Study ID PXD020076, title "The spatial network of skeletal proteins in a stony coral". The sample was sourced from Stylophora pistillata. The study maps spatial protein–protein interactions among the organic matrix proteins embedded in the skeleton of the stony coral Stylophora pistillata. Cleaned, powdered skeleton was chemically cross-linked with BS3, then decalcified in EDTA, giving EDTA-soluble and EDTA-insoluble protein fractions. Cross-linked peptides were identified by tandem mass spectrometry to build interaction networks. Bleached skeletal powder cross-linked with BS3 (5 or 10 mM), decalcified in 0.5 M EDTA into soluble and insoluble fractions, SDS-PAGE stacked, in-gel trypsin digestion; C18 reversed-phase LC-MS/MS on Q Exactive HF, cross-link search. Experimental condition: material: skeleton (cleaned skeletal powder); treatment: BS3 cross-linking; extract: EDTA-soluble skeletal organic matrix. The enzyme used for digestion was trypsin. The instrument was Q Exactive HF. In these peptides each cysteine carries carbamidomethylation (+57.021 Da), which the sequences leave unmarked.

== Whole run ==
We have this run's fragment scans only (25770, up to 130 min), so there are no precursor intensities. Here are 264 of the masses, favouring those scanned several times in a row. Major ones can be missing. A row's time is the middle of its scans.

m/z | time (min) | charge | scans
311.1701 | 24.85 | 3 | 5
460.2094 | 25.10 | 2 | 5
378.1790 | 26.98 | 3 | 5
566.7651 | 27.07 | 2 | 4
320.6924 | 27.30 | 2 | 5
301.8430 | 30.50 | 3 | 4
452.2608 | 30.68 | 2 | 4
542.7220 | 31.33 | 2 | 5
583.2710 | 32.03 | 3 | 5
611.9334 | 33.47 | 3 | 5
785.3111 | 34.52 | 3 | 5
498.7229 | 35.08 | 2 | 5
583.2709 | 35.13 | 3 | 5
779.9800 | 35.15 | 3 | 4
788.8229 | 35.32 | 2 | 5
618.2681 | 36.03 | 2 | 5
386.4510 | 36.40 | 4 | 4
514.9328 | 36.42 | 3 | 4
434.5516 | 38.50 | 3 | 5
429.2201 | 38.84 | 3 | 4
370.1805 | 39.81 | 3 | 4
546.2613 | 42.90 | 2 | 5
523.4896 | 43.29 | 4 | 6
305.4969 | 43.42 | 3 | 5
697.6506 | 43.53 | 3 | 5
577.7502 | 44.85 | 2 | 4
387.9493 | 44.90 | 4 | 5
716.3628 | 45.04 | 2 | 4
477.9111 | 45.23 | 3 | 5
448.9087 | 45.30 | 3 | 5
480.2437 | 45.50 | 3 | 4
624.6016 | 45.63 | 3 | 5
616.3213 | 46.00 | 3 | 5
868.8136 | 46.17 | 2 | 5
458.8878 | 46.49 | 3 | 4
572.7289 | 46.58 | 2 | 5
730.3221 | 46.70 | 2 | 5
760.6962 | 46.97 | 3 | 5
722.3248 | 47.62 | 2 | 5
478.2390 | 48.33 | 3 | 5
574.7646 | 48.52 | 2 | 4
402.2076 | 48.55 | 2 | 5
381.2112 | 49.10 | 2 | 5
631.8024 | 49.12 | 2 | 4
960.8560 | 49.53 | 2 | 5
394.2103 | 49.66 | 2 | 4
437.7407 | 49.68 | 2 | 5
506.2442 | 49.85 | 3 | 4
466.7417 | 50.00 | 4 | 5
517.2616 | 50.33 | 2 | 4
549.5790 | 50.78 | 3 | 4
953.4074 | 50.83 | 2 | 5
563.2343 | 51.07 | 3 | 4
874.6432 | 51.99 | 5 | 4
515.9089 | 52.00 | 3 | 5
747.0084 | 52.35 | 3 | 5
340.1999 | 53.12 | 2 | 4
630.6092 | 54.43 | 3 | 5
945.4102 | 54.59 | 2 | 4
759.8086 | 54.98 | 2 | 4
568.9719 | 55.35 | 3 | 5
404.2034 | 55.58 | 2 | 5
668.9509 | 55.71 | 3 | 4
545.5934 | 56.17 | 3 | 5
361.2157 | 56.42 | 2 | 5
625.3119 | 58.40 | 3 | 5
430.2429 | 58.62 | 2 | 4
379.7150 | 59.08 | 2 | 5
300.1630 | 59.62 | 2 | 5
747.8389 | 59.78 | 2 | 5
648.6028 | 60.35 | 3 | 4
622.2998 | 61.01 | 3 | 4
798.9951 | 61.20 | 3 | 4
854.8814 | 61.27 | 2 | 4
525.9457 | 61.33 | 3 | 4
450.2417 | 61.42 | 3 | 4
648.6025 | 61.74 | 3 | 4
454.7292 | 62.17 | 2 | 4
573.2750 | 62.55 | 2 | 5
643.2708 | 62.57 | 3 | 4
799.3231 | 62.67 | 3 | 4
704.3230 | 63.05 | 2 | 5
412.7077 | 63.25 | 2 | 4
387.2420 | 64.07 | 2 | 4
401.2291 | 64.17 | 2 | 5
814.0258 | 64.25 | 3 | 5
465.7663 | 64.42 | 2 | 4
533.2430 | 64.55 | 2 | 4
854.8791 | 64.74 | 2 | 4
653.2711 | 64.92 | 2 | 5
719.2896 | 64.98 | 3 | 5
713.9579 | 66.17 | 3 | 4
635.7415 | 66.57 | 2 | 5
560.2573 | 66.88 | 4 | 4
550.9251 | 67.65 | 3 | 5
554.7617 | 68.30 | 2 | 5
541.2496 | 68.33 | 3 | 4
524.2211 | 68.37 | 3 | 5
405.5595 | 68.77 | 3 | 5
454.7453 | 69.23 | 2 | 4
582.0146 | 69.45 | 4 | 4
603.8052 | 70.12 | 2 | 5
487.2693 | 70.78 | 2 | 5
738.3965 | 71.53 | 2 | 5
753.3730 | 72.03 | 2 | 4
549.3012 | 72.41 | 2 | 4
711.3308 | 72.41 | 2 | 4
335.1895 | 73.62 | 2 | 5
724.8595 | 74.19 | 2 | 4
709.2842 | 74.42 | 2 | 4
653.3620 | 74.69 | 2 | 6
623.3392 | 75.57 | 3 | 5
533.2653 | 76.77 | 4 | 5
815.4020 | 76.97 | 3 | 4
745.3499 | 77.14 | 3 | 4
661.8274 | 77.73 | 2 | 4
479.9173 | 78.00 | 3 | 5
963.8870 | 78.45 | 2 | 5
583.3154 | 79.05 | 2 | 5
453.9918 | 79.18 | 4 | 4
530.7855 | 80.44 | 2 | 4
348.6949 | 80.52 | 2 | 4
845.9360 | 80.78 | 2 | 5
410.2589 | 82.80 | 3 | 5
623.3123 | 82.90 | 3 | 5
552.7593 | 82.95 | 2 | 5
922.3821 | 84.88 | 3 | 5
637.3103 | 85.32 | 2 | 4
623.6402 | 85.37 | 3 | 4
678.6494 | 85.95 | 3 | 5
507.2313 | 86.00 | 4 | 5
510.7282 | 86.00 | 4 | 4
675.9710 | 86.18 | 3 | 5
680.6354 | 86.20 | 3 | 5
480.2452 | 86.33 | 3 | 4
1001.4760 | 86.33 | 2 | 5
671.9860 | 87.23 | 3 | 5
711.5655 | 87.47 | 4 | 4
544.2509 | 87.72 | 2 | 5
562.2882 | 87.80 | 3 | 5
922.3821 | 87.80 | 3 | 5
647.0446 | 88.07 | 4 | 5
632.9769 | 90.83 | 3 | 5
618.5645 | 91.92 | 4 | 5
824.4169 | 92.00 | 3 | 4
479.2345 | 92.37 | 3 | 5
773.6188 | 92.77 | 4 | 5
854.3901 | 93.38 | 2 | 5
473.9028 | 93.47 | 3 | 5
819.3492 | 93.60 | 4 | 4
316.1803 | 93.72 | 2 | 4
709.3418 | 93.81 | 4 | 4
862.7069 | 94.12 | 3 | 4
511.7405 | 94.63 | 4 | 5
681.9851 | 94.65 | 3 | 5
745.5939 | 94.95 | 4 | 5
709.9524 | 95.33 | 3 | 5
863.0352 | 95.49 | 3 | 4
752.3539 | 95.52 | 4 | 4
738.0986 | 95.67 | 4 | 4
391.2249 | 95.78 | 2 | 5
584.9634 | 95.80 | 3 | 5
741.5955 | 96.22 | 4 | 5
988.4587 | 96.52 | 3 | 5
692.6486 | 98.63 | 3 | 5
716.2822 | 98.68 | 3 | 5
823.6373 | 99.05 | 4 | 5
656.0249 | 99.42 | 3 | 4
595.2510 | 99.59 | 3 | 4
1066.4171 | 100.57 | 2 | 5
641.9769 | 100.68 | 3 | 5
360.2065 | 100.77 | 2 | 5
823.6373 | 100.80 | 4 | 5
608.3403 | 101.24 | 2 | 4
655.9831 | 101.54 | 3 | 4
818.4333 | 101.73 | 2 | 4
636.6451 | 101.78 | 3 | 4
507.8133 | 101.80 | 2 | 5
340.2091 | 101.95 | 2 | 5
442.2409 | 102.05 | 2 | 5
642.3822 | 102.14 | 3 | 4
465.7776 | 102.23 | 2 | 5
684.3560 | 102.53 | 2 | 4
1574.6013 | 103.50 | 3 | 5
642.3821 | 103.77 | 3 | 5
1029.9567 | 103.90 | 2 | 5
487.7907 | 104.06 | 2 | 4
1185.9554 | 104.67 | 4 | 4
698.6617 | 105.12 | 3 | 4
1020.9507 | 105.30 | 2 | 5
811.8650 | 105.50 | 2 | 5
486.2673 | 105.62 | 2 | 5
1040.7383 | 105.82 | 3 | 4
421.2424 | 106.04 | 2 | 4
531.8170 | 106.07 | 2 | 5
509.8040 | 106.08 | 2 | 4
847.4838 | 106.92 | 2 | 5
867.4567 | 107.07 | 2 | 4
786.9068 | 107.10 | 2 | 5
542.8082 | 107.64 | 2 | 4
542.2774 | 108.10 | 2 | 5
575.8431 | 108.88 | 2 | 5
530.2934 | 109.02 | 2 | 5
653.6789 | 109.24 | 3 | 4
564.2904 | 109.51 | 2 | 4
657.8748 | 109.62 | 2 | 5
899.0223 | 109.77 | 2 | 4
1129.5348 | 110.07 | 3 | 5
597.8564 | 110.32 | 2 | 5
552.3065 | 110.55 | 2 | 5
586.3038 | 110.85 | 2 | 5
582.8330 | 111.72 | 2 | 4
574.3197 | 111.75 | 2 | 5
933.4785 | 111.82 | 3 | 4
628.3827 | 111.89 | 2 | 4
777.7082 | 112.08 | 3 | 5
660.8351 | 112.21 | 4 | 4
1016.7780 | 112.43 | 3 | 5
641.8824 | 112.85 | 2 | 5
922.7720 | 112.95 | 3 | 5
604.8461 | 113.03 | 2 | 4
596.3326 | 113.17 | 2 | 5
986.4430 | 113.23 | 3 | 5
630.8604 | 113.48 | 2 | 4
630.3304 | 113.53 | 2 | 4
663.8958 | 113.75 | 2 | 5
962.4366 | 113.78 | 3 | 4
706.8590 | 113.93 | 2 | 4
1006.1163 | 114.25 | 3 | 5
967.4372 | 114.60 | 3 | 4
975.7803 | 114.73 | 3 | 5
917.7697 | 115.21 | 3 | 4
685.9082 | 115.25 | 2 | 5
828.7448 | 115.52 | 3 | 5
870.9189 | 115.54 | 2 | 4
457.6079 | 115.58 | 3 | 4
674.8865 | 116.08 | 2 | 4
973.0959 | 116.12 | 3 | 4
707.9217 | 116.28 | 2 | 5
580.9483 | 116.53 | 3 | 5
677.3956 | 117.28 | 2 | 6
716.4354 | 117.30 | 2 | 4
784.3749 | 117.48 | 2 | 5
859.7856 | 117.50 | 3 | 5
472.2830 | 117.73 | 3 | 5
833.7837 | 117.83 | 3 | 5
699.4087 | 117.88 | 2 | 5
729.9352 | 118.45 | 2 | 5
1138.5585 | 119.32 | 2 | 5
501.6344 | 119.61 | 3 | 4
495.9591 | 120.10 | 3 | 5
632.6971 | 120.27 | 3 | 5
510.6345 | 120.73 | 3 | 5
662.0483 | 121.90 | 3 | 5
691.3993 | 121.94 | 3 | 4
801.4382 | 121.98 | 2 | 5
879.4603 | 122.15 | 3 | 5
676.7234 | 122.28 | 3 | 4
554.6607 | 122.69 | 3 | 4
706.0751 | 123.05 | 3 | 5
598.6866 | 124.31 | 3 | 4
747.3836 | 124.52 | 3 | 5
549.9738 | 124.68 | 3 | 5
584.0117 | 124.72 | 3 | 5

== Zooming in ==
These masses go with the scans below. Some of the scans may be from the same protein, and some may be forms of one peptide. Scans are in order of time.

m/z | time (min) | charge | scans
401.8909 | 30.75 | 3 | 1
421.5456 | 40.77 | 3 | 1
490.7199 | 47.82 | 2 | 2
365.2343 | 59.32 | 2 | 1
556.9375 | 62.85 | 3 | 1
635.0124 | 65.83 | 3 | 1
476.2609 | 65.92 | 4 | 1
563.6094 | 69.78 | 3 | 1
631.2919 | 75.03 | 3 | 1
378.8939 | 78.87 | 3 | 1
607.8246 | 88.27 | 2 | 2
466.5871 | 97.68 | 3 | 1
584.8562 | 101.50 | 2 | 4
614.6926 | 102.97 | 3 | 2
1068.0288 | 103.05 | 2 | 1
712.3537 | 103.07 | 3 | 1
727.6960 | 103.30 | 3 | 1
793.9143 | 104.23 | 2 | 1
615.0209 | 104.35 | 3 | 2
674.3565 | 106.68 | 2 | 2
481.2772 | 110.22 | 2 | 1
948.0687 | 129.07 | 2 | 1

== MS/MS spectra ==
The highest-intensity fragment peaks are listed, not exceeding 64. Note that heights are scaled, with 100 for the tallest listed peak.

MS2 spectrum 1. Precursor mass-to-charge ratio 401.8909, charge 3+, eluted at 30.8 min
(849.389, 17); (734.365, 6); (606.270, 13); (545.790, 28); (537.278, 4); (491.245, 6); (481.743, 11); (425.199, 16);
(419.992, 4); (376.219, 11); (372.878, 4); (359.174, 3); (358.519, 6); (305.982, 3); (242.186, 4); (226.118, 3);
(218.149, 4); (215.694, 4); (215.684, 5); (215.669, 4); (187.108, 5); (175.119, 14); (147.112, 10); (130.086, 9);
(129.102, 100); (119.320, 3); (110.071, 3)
Ions assigned: y_1-H2O 129.102, y_1-NH3 130.086, y_1 147.112, y_2 218.149, b_2 242.186, y_7-NH3++ 359.174, y_4 376.219, y_8++ 425.199, y_9++ 481.743, y_5 491.245, y_10-NH3++ 537.278, y_10++ 545.790, y_6 606.270, y_7 734.365, y_8 849.389
Suggested sequence: LKIDKDN[+0.9840]GTAK (0.99)
Source protein: Carbonic anhydrase 2 (CA2, A0A2B4RT58)

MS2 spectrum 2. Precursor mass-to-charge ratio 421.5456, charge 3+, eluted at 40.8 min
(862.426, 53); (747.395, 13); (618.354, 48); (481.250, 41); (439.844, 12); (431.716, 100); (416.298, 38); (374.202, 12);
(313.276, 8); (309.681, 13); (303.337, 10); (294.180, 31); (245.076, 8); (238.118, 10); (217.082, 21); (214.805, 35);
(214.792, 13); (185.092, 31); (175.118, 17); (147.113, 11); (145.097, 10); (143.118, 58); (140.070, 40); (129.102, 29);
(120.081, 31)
Ions assigned: y_1 175.118, int(ES) 217.082, int(DE) 245.076, y_5++ 309.681, y_6++ 374.202, y_3 416.298, y_7++ 431.716, y_8++ 481.250, y_5 618.354, y_6 747.395, y_7 862.426
Suggested sequence: ETAVDESDKIR (0.99)
Source protein: Carbonic anhydrase 2 (CA2, A0A2B4RT58)

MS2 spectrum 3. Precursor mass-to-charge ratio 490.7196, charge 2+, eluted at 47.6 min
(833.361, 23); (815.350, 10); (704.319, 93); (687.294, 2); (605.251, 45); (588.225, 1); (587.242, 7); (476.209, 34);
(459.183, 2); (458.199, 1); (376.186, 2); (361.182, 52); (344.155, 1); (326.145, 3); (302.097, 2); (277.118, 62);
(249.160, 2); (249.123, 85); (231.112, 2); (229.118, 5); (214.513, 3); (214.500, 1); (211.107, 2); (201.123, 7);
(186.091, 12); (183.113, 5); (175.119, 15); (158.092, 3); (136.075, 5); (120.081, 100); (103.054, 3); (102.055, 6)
Ions assigned: imm. E 102.055, imm. F 120.081, y_1-NH3 158.092, y_1 175.119, int(EV-CO) 201.123, int(EV-H2O) 211.107, int(EV) 229.118, a_2 249.123, b_2 277.118, int(DAD) 302.097, y_3-NH3 344.155, y_3 361.182, b_3 376.186, y_4-H2O 458.199, y_4-NH3 459.183, y_4 476.209, y_5-H2O 587.242, y_5-NH3 588.225, y_5 605.251, y_6-NH3 687.294, y_6 704.319, y_7-H2O 815.350, y_7 833.361
Suggested sequence: FEVEDADR (0.99)
Source protein: TBC1 domain family member 2B (Tbc1d2b, A0A2B4RLU3)

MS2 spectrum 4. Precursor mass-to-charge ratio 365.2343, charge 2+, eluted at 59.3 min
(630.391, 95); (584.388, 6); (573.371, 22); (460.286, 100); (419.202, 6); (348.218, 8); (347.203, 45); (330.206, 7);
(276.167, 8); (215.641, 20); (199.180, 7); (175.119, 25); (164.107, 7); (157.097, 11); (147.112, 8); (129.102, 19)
Ions assigned: a_2 129.102, b_2 157.097, y_1 175.119, y_2 276.167, y_3 347.203, y_4 460.286, y_5 573.371, y_6 630.391
Suggested sequence: VGILATR (0.98)
Source protein: Putative G-protein coupled receptor 125 (Gpr125, A0A2B4SEU7)

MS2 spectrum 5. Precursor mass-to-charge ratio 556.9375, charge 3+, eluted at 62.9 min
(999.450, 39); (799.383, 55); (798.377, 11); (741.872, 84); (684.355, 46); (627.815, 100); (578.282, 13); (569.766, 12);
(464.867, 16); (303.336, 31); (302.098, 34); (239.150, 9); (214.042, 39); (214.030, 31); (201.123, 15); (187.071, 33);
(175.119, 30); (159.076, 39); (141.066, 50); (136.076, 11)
Ions assigned: imm. Y 136.076, a_2 159.076, y_1 175.119, b_2 187.071, b_3 302.098, y_9-NH3++ 569.766, y_9++ 578.282, y_10++ 627.815, y_11++ 684.355, y_12++ 741.872, y_13++ 799.383, y_8 999.450
Suggested sequence: ADDIVRPGQN[+0.9840]YTYR (0.70) / ADDIVRPGQ[+0.9840]NYTYR (0.25)
Same sequence; the site is what is uncertain.
Source protein: Hephaestin (HEPH, A0A2B4SD74)

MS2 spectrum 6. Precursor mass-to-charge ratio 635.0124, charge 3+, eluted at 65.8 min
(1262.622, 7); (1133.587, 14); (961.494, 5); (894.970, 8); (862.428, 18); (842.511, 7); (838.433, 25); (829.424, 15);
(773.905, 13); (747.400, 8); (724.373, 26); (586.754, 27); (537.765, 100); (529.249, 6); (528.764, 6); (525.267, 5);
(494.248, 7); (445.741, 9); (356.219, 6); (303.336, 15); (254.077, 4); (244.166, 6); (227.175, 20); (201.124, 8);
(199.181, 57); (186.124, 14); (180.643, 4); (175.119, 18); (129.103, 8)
Ions assigned: y_1 175.119, int(GK) 186.124, a_2 199.181, b_2 227.175, b_3 356.219, y_13++ 724.373, y_6 747.400, y_14++ 773.905, y_15-H2O++ 829.424, y_15++ 838.433, y_7 862.428, y_16++ 894.970, y_8 961.494, y_10 1133.587, y_11 1262.622
Suggested sequence: IIEVGKETAVDESDKIR as its M+1 isotope (0.99)
Source protein: Carbonic anhydrase 2 (CA2, A0A2B4RT58)

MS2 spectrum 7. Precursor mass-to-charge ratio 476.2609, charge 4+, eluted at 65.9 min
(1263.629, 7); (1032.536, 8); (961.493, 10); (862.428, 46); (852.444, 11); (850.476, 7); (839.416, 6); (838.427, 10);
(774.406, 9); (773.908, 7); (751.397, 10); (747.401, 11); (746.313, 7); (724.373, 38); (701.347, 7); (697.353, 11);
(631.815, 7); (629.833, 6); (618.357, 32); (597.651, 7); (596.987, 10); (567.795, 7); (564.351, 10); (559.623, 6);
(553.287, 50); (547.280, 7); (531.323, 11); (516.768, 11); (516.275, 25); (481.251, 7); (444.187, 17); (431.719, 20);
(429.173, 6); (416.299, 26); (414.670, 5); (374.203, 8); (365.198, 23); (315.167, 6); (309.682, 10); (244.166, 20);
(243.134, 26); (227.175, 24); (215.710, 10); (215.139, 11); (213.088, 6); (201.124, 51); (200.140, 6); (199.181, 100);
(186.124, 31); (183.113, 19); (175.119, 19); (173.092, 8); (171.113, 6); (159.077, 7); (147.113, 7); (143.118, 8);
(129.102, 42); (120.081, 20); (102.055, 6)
Against scan 2, the neutral mass is about 639.40 Da heavier. Shared peaks include that scan's y_3, y_5, y_5++, y_6, y_6++, y_7, y_7++ and y_8++.
Ions assigned: imm. E 102.055, int(AV-CO) 143.118, int(AV) 171.113, int(TA) 173.092, y_1 175.119, int(GK) 186.124, a_2 199.181, y_3-NH3++ 200.140, int(IE-CO) 215.139, b_2 227.175, int(IE) 243.134, y_5++ 309.682, int(GKE) 315.167, y_6-H2O++ 365.198, y_6++ 374.203, y_3 416.299, y_7++ 431.719, y_8++ 481.251, y_14+++ 516.275, y_9++ 516.768, y_4 531.323, y_16+++ 596.987, y_5 618.357, y_11++ 631.815, y_13++ 724.373, y_6 747.401, y_14++ 773.908, y_14++ 13C 774.406, y_15++ 838.427, y_7 862.428, y_8 961.493, y_9 1032.536
Suggested sequence: IIEVGKETAVDESDKIR (0.99)
Source protein: Carbonic anhydrase 2 (CA2, A0A2B4RT58)

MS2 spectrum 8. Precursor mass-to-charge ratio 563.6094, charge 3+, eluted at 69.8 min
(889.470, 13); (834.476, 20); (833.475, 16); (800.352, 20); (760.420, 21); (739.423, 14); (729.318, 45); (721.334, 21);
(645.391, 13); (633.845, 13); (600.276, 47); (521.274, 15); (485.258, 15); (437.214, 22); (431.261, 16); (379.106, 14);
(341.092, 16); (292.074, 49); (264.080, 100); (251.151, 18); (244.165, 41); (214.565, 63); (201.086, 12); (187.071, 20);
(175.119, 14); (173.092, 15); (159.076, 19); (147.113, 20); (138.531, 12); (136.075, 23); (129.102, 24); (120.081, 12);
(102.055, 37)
Ions assigned: imm. E 102.055, y_1-H2O 129.102, imm. Y 136.075, y_1 147.113, b_2 251.151, y_4 431.261, b_4 437.214, b_5 600.276, y_6 645.391, b_6 729.318, y_7 760.420, b_7 800.352, y_8 889.470
Suggested sequence: HLGEYEAEDTINVAK (0.99)
Source protein: Dipeptidyl peptidase 4 (DPP4, A0A2B4S1H3)

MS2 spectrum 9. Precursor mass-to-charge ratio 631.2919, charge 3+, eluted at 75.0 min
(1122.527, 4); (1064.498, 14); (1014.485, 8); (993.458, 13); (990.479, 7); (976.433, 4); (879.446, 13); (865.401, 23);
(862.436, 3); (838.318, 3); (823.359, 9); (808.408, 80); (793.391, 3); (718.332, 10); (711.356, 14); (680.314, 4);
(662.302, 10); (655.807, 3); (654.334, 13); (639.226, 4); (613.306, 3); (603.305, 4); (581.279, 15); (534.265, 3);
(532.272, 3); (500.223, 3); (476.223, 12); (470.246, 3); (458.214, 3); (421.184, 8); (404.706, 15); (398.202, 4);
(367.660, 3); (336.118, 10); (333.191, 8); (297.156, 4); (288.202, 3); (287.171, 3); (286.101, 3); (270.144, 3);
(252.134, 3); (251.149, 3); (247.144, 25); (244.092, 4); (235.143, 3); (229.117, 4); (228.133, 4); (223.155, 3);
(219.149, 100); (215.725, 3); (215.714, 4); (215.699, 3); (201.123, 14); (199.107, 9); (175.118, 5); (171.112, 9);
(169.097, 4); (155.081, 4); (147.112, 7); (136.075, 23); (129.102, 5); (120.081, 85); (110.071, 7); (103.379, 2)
Ions assigned: imm. H 110.071, imm. F 120.081, y_1-H2O 129.102, imm. Y 136.075, y_1 147.112, int(PG) 155.081, int(AP) 169.097, a_2 219.149, int(DQ) 244.092, b_2 247.144, int(PGP) 252.134, int(QAP) 297.156, y_2 333.191, int(YGD) 336.118, y_7++ 404.706, y_3 470.246, int(PGPSH) 476.223, y_5 654.334, y_12++ 655.807, int(PGPSHW) 662.302, y_6 711.356, y_7 808.408, y_15++ 823.359, y_8 879.446, y_9-NH3 990.479, y_10 1122.527
Suggested sequence: FVYGDSTDQAPGPSHWK (0.99)
Source protein: Carbonic anhydrase 2 (CA2, A0A2B4RT58)

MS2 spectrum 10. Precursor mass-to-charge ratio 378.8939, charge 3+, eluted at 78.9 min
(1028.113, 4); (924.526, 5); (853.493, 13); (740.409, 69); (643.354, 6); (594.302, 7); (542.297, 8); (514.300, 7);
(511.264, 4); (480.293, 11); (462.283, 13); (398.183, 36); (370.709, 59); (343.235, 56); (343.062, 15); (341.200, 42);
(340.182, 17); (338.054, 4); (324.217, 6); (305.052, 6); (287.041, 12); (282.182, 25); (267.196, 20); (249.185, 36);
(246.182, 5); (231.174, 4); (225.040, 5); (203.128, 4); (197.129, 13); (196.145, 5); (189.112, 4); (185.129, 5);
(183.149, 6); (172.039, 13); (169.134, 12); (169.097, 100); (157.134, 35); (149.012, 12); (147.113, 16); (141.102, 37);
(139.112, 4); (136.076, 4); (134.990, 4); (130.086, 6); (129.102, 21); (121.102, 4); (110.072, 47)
Ions assigned: imm. H 110.072, y_1-H2O 129.102, y_1-NH3 130.086, imm. Y 136.076, y_1 147.113, a_2 183.149, y_2 246.182, b_3 282.182, y_9+++ 341.200, y_3 343.235, y_6++ 370.709, int(PYH) 398.183, y_4-H2O 462.283, y_4 480.293, int(LPYH) 511.264, int(PALPY) 542.297, int(PYHPV) 594.302, y_5 643.354, y_6 740.409, y_7 853.493, y_8 924.526
Suggested sequence: IPALPYHPVK (0.99)
Source protein: Plexin domain-containing protein 2 (PLXDC2, A0A2B4SIE9)

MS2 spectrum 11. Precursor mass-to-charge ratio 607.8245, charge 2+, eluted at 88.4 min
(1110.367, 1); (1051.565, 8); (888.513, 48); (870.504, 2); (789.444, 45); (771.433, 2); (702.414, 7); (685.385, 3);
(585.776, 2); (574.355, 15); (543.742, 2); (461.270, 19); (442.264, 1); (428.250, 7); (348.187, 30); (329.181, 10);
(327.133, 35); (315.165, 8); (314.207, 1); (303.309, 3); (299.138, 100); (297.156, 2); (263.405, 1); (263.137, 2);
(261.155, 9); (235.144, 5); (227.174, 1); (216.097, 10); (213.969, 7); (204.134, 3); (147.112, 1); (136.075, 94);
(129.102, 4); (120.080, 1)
Ions assigned: y_1-H2O 129.102, imm. Y 136.075, y_1 147.112, y_2 204.134, int(SQ) 216.097, int(II) 227.174, int(YV-CO) 235.144, y_3 261.155, int(YV) 263.137, int(VSQ-H2O) 297.156, a_2 299.138, int(IIS) 314.207, int(VSQ) 315.165, b_2 327.133, int(SQI) 329.181, y_4 348.187, int(VSQI) 428.250, int(SQII) 442.264, y_5 461.270, y_6 574.355, y_7-NH3 685.385, y_7 702.414, y_8-H2O 771.433, y_8 789.444, y_9-H2O 870.504, y_9 888.513
Suggested sequence: YYVSQIISGGK (0.99)
Source protein: Plexin domain-containing protein 2 (PLXDC2, A0A2B4SIE9)

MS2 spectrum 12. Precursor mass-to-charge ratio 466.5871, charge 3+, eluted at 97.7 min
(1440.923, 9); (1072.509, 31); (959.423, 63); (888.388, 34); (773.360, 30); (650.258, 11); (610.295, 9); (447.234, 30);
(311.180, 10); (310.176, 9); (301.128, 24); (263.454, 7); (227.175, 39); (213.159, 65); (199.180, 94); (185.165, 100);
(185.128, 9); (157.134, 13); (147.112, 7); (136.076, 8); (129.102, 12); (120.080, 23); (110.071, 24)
Ions assigned: imm. H 110.071, y_1-H2O 129.102, imm. Y 136.076, y_1 147.112, int(LA-CO) 157.134, int(LA) 185.128, a_2 185.165, int(LI-CO) 199.180, b_2 213.159, int(LI) 227.175, int(YH) 301.128, y_2 310.176, y_3 447.234, y_4 610.295, y_5 773.360, y_6 888.388, y_7 959.423, y_8 1072.509
Suggested sequence: VLILADYYHYK (0.99)
Source protein: Carbonic anhydrase 2 (CA2, A0A2B4RT58)

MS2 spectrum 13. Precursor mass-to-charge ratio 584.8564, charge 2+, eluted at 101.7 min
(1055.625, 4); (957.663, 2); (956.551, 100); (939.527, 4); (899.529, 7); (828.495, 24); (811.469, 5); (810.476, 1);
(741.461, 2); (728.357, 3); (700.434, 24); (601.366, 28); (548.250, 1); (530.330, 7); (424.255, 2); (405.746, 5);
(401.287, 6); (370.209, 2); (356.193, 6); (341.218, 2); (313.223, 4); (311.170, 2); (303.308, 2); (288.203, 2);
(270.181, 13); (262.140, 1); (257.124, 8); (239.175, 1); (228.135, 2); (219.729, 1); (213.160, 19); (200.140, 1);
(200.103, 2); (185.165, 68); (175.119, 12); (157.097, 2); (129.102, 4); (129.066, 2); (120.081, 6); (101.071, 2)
Ions assigned: imm. Q 101.071, int(GA) 129.066, int(VG-CO) 129.102, int(VG) 157.097, y_1 175.119, a_2 185.165, int(AQ) 200.103, int(QV-CO) 200.140, b_2 213.160, int(QV) 228.135, int(GAQ) 257.124, b_3 270.181, y_2 288.203, a_4 313.223, b_4 341.218, int(VGAQ) 356.193, int(AQVA) 370.209, y_3 401.287, y_7-H2O++ 405.746, y_4 530.330, y_5 601.366, y_6 700.434, y_7-H2O 810.476, y_7-NH3 811.469, y_7 828.495, y_8 899.529, y_9-NH3 939.527, y_9 956.551, y_10 1055.625
Suggested sequence: LVGAQVAELIR (0.99)
Source protein: Inactive pancreatic lipase-related protein 1 (Pnliprp1, A0A2B4SNE4)

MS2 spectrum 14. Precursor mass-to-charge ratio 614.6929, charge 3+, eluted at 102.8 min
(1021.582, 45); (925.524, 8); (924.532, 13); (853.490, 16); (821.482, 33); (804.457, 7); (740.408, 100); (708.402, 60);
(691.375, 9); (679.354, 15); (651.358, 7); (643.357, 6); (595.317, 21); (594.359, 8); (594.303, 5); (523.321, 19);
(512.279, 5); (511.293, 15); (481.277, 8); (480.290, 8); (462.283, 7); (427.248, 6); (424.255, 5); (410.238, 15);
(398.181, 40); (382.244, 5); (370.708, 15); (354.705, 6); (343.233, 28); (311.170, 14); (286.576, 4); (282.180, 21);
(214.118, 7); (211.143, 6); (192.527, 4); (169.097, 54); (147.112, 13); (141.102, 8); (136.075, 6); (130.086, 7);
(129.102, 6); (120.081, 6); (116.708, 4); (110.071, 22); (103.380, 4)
Relative to scan 10, the neutral mass is about 707.40 Da heavier. The peaks in common include scan 10's y_1, y_3, y_4, y_5, y_6, y_6++, y_7 and y_8.
Ions assigned: imm. H 110.071, y_1-H2O 129.102, y_1-NH3 130.086, imm. Y 136.075, int(PA-CO) 141.102, y_1 147.112, int(PA) 169.097, b_2 211.143, int(VN) 214.118, int(IPA) 282.180, int(PVN) 311.170, y_3 343.233, y_6++ 370.708, int(PYH) 398.181, int(PVNV) 410.238, b_4 424.255, y_7++ 427.248, y_4-H2O 462.283, y_4 480.290, int(PVNVA) 481.277, y_9++ 511.293, b_5 523.321, int(PYHPV) 594.303, b_6 594.359, int(PVNVAN) 595.317, y_5 643.357, int(PALPYH) 679.354, b_7-NH3 691.375, b_7 708.402, y_6 740.408, b_8-NH3 804.457, b_8 821.482, y_7 853.490, y_8 924.532, y_9 1021.582
Suggested sequence: IPVNVANIPALPYHPVK (0.98)
Source protein: Plexin domain-containing protein 2 (PLXDC2, A0A2B4SIE9)

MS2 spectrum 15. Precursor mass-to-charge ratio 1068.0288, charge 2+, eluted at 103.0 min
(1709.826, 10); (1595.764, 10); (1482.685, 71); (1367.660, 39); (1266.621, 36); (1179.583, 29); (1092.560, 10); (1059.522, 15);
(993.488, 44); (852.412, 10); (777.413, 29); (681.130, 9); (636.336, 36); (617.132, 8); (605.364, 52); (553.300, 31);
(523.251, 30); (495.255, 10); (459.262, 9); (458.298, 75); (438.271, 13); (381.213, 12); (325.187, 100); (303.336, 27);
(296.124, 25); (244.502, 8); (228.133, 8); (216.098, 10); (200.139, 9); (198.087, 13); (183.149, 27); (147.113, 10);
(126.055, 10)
Ions assigned: y_1 147.113, b_2-H2O 198.087, int(IN-CO) 200.139, b_2 216.098, int(IN) 228.133, b_3-NH3 296.124, int(PIN) 325.187, int(PINI) 438.271, y_4 458.298, int(FPTL) 459.262, b_5-NH3 523.251, int(PININ[+0.9840]) 553.300, y_5 605.364, b_6-NH3 636.336, y_7 777.413, b_8-NH3 852.412, y_9 993.488, p-NH3++ 1059.522, y_10 1092.560, y_11 1179.583, y_12 1266.621, y_13 1367.660, y_14 1482.685, y_15 1595.764, y_16 1709.826
Suggested sequence: QSPININ[+0.9840]TSSVSEGDFPTLK (0.98)
Source protein: Carbonic anhydrase 2 (CA2, A0A2B4RT58)

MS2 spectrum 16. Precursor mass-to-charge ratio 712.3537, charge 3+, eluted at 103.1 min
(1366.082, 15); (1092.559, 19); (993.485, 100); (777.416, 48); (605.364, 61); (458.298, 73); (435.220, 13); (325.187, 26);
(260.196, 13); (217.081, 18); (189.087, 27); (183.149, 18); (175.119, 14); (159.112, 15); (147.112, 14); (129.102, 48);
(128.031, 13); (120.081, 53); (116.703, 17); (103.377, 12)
Ions assigned: imm. F 120.081, y_1-H2O 129.102, y_1 147.112, a_2 189.087, b_2 217.081, y_2 260.196, int(PIN) 325.187, y_4 458.298, y_5 605.364, y_7 777.416, y_9 993.485, y_10 1092.559
Suggested sequence: Q[+0.9840]SPININTSSVSEGDFPTLK (0.40) / QSPIN[+0.9840]INTSSVSEGDFPTLK (0.30) / QSPININ[+0.9840]TSSVSEGDFPTLK (0.20)
Source protein: Carbonic anhydrase 2 (CA2, A0A2B4RT58)

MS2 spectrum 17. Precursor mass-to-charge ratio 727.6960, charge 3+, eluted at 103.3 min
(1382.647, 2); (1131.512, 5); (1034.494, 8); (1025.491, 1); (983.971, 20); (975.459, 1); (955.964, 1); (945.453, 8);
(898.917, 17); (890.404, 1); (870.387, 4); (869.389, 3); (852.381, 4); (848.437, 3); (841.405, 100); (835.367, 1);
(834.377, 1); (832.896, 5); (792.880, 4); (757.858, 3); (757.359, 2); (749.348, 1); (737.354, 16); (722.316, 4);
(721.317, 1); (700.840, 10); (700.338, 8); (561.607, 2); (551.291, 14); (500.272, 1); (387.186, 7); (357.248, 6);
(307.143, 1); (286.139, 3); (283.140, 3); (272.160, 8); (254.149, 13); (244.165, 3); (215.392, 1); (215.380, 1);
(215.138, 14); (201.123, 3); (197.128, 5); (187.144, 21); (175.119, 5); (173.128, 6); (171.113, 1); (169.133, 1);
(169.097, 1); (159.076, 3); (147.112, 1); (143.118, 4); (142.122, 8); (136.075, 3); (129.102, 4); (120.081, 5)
Ions assigned: imm. F 120.081, imm. Y 136.075, int(GL-CO) 143.118, int(TG) 159.076, int(PA) 169.097, int(GL) 171.113, y_1 175.119, a_2 187.144, b_2-H2O 197.128, b_2 215.138, a_3 244.165, b_3-H2O 254.149, b_3 272.160, int(PAN) 283.140, int(GLD) 286.139, int(TGLD) 387.186, b_5 500.272, y_4 551.291, y_11++ 700.338, y_11++ 13C 700.840, y_6 737.354, y_12++ 757.359, y_12++ 13C 757.858, y_13++ 792.880, y_14-NH3++ 832.896, y_7-H2O 834.377, y_14++ 841.405, y_7 852.381, y_15-NH3++ 890.404, y_15++ 898.917, y_17-NH3++ 975.459, y_17++ 983.971, y_18-H2O++ 1025.491, y_18++ 1034.494, y_11-NH3 1382.647
Suggested sequence: ITGLDPANPFFRN[+0.9840]ADVNYR (0.98)
Source protein: Inactive pancreatic lipase-related protein 1 (Pnliprp1, A0A2B4SNE4)

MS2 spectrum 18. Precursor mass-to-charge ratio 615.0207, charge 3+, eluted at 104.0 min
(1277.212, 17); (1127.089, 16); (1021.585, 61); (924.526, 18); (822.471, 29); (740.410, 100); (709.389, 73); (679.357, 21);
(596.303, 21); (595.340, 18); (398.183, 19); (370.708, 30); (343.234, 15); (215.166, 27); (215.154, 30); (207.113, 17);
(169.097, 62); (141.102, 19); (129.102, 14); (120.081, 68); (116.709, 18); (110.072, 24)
Ions assigned: imm. H 110.072, y_1-H2O 129.102, int(PA-CO) 141.102, int(PA) 169.097, y_3 343.234, y_6++ 370.708, int(PYH) 398.183, b_6 595.340, int(PVN[+0.9840]VAN) 596.303, int(PALPYH) 679.357, b_7 709.389, y_6 740.410, b_8 822.471, y_8 924.526, y_9 1021.585
Suggested sequence: IPVN[+0.9840]VANIPALPYHPVK (0.40) / IPVNVAN[+0.9840]IPALPYHPVK (0.40) / anything else (0.20)
Same sequence; the site is what is uncertain.
Source protein: Plexin domain-containing protein 2 (PLXDC2, A0A2B4SIE9)

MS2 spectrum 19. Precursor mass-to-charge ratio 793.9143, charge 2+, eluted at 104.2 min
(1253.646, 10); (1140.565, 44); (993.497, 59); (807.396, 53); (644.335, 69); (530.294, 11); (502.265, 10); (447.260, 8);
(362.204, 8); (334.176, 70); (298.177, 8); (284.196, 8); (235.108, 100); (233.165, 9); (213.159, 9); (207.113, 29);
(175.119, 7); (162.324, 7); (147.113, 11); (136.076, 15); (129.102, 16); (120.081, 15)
Ions assigned: imm. F 120.081, y_1-H2O 129.102, imm. Y 136.076, y_1 147.113, a_2 207.113, int(VL) 213.159, b_2 235.108, int(AVL) 284.196, b_3 334.176, y_3 362.204, b_4 447.260, y_5 530.294, y_7 644.335, y_8 807.396, y_10 993.497, y_11 1140.565, y_12 1253.646
Suggested sequence: YAVLFSVYGGPASQK (0.99)
Source protein: Dipeptidyl peptidase 4 (DPP4, A0A2B4S1H3)

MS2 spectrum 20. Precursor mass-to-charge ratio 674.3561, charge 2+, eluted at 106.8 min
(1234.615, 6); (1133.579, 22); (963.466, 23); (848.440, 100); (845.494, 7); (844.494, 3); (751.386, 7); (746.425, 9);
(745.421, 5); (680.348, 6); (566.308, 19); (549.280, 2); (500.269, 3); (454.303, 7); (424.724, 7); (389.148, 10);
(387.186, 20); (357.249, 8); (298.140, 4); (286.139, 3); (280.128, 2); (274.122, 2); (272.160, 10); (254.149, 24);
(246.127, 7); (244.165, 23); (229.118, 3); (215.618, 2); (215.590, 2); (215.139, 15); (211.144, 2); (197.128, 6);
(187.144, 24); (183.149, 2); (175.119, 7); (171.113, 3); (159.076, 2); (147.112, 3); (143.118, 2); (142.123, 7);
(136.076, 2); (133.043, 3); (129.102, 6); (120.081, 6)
Against scan 17, the neutral mass is about 833.37 Da lighter. Shared peaks include scan 17's b_2, b_3, b_5 and y_1. Shifted by that mass, divided by the ion's charge: scan 17's y_14++ to 424.724 (y_7++ here).
Ions assigned: imm. F 120.081, int(GL-CO) 143.118, int(TG) 159.076, int(GL) 171.113, y_1 175.119, a_2 187.144, b_2-H2O 197.128, b_2 215.139, int(LD) 229.118, a_3 244.165, b_3-H2O 254.149, b_3 272.160, int(GLD) 286.139, int(TGLD) 387.186, y_7++ 424.724, b_5 500.269, y_4-NH3 549.280, y_4 566.308, y_5 680.348, y_6 751.386, y_7 848.440, y_8 963.466, y_10 1133.579, y_11 1234.615
Suggested sequence: ITGLDPANPFFR (0.99)
Source protein: Inactive pancreatic lipase-related protein 1 (Pnliprp1, A0A2B4SNE4)

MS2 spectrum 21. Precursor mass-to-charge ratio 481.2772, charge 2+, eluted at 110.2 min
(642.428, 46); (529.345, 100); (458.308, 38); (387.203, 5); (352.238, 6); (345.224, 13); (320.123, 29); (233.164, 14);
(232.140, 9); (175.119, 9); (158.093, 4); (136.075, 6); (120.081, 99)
Ions assigned: imm. F 120.081, y_1-NH3 158.093, y_1 175.119, y_2 232.140, b_3 320.123, y_3 345.224, y_4 458.308, y_5 529.345, y_6 642.428
Suggested sequence: GDFLALIGR (0.99)
Source protein: Tolloid-like protein 2 (Tll2, A0A2B4SAT9)

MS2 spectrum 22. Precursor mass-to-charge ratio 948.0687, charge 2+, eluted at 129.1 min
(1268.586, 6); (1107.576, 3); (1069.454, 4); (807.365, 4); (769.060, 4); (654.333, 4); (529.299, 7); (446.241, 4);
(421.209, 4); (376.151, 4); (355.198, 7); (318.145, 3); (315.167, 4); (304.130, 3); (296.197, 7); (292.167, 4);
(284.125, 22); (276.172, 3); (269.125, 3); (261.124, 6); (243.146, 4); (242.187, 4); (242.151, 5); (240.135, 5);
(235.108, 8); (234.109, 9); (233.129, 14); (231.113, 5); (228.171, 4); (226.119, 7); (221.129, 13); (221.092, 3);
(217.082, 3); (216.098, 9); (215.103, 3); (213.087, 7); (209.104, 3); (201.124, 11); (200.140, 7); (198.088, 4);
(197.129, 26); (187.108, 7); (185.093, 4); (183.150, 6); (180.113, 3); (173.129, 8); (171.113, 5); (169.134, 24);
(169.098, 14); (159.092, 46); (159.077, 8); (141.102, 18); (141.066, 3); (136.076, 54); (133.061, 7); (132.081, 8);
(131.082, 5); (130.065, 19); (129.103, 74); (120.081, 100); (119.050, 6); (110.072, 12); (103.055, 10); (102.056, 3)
Ions assigned: nothing assigned
Suggested sequence: none found

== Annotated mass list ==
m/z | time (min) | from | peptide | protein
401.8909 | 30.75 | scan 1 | LKIDKDN[+0.9840]GTAK | CA2
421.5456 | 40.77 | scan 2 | ETAVDESDKIR | CA2
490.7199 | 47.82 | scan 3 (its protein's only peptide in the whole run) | FEVEDADR | Tbc1d2b (rests on one peptide)
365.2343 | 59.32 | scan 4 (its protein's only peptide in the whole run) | VGILATR | Gpr125 (rests on one peptide)
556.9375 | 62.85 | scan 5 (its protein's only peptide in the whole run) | ADDIVRPGQN[+0.9840]YTYR (site uncertain) | HEPH (rests on one peptide)
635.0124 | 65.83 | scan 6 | IIEVGKETAVDESDKIR as its M+1 isotope | CA2
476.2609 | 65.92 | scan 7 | IIEVGKETAVDESDKIR | CA2
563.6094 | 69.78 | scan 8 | HLGEYEAEDTINVAK | DPP4
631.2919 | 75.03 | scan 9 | FVYGDSTDQAPGPSHWK | CA2
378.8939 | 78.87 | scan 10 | IPALPYHPVK | PLXDC2
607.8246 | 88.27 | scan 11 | YYVSQIISGGK | PLXDC2
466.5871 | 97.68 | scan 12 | VLILADYYHYK | CA2
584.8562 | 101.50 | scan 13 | LVGAQVAELIR | Pnliprp1
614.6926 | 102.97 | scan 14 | IPVNVANIPALPYHPVK | PLXDC2
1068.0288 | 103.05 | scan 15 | QSPININ[+0.9840]TSSVSEGDFPTLK | CA2
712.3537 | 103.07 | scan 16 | Q[+0.9840]SPININTSSVSEGDFPTLK (uncertain) | CA2
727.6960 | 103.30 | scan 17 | ITGLDPANPFFRN[+0.9840]ADVNYR | Pnliprp1
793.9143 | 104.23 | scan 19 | YAVLFSVYGGPASQK | DPP4
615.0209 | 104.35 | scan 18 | IPVN[+0.9840]VANIPALPYHPVK (site uncertain) | PLXDC2
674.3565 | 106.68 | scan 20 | ITGLDPANPFFR | Pnliprp1
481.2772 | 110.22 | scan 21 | GDFLALIGR | Tll2
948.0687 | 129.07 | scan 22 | unassigned | -

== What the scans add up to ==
- Scans 1, 2, 6, 7, 9, 12, 15 and 16: 6 peptides of Carbonic anhydrase 2 (CA2, A0A2B4RT58). These scans cover residues 184-200, 320-330, 704-720, 731-750 and 773-783 of its 1035 residues.
- Scans 8 and 19: 2 peptides of Dipeptidyl peptidase 4 (DPP4, A0A2B4S1H3). These scans cover residues 495-509 and 553-567 of its 720 residues.
- Scans 10, 11, 14 and 18: 3 peptides of Plexin domain-containing protein 2 (PLXDC2, A0A2B4SIE9). These scans cover residues 87-97 and 187-203 of its 367 residues.
- Scans 13, 17 and 20: 3 peptides of Inactive pancreatic lipase-related protein 1 (Pnliprp1, A0A2B4SNE4). These scans cover residues 179-189 and 233-251 of its 648 residues.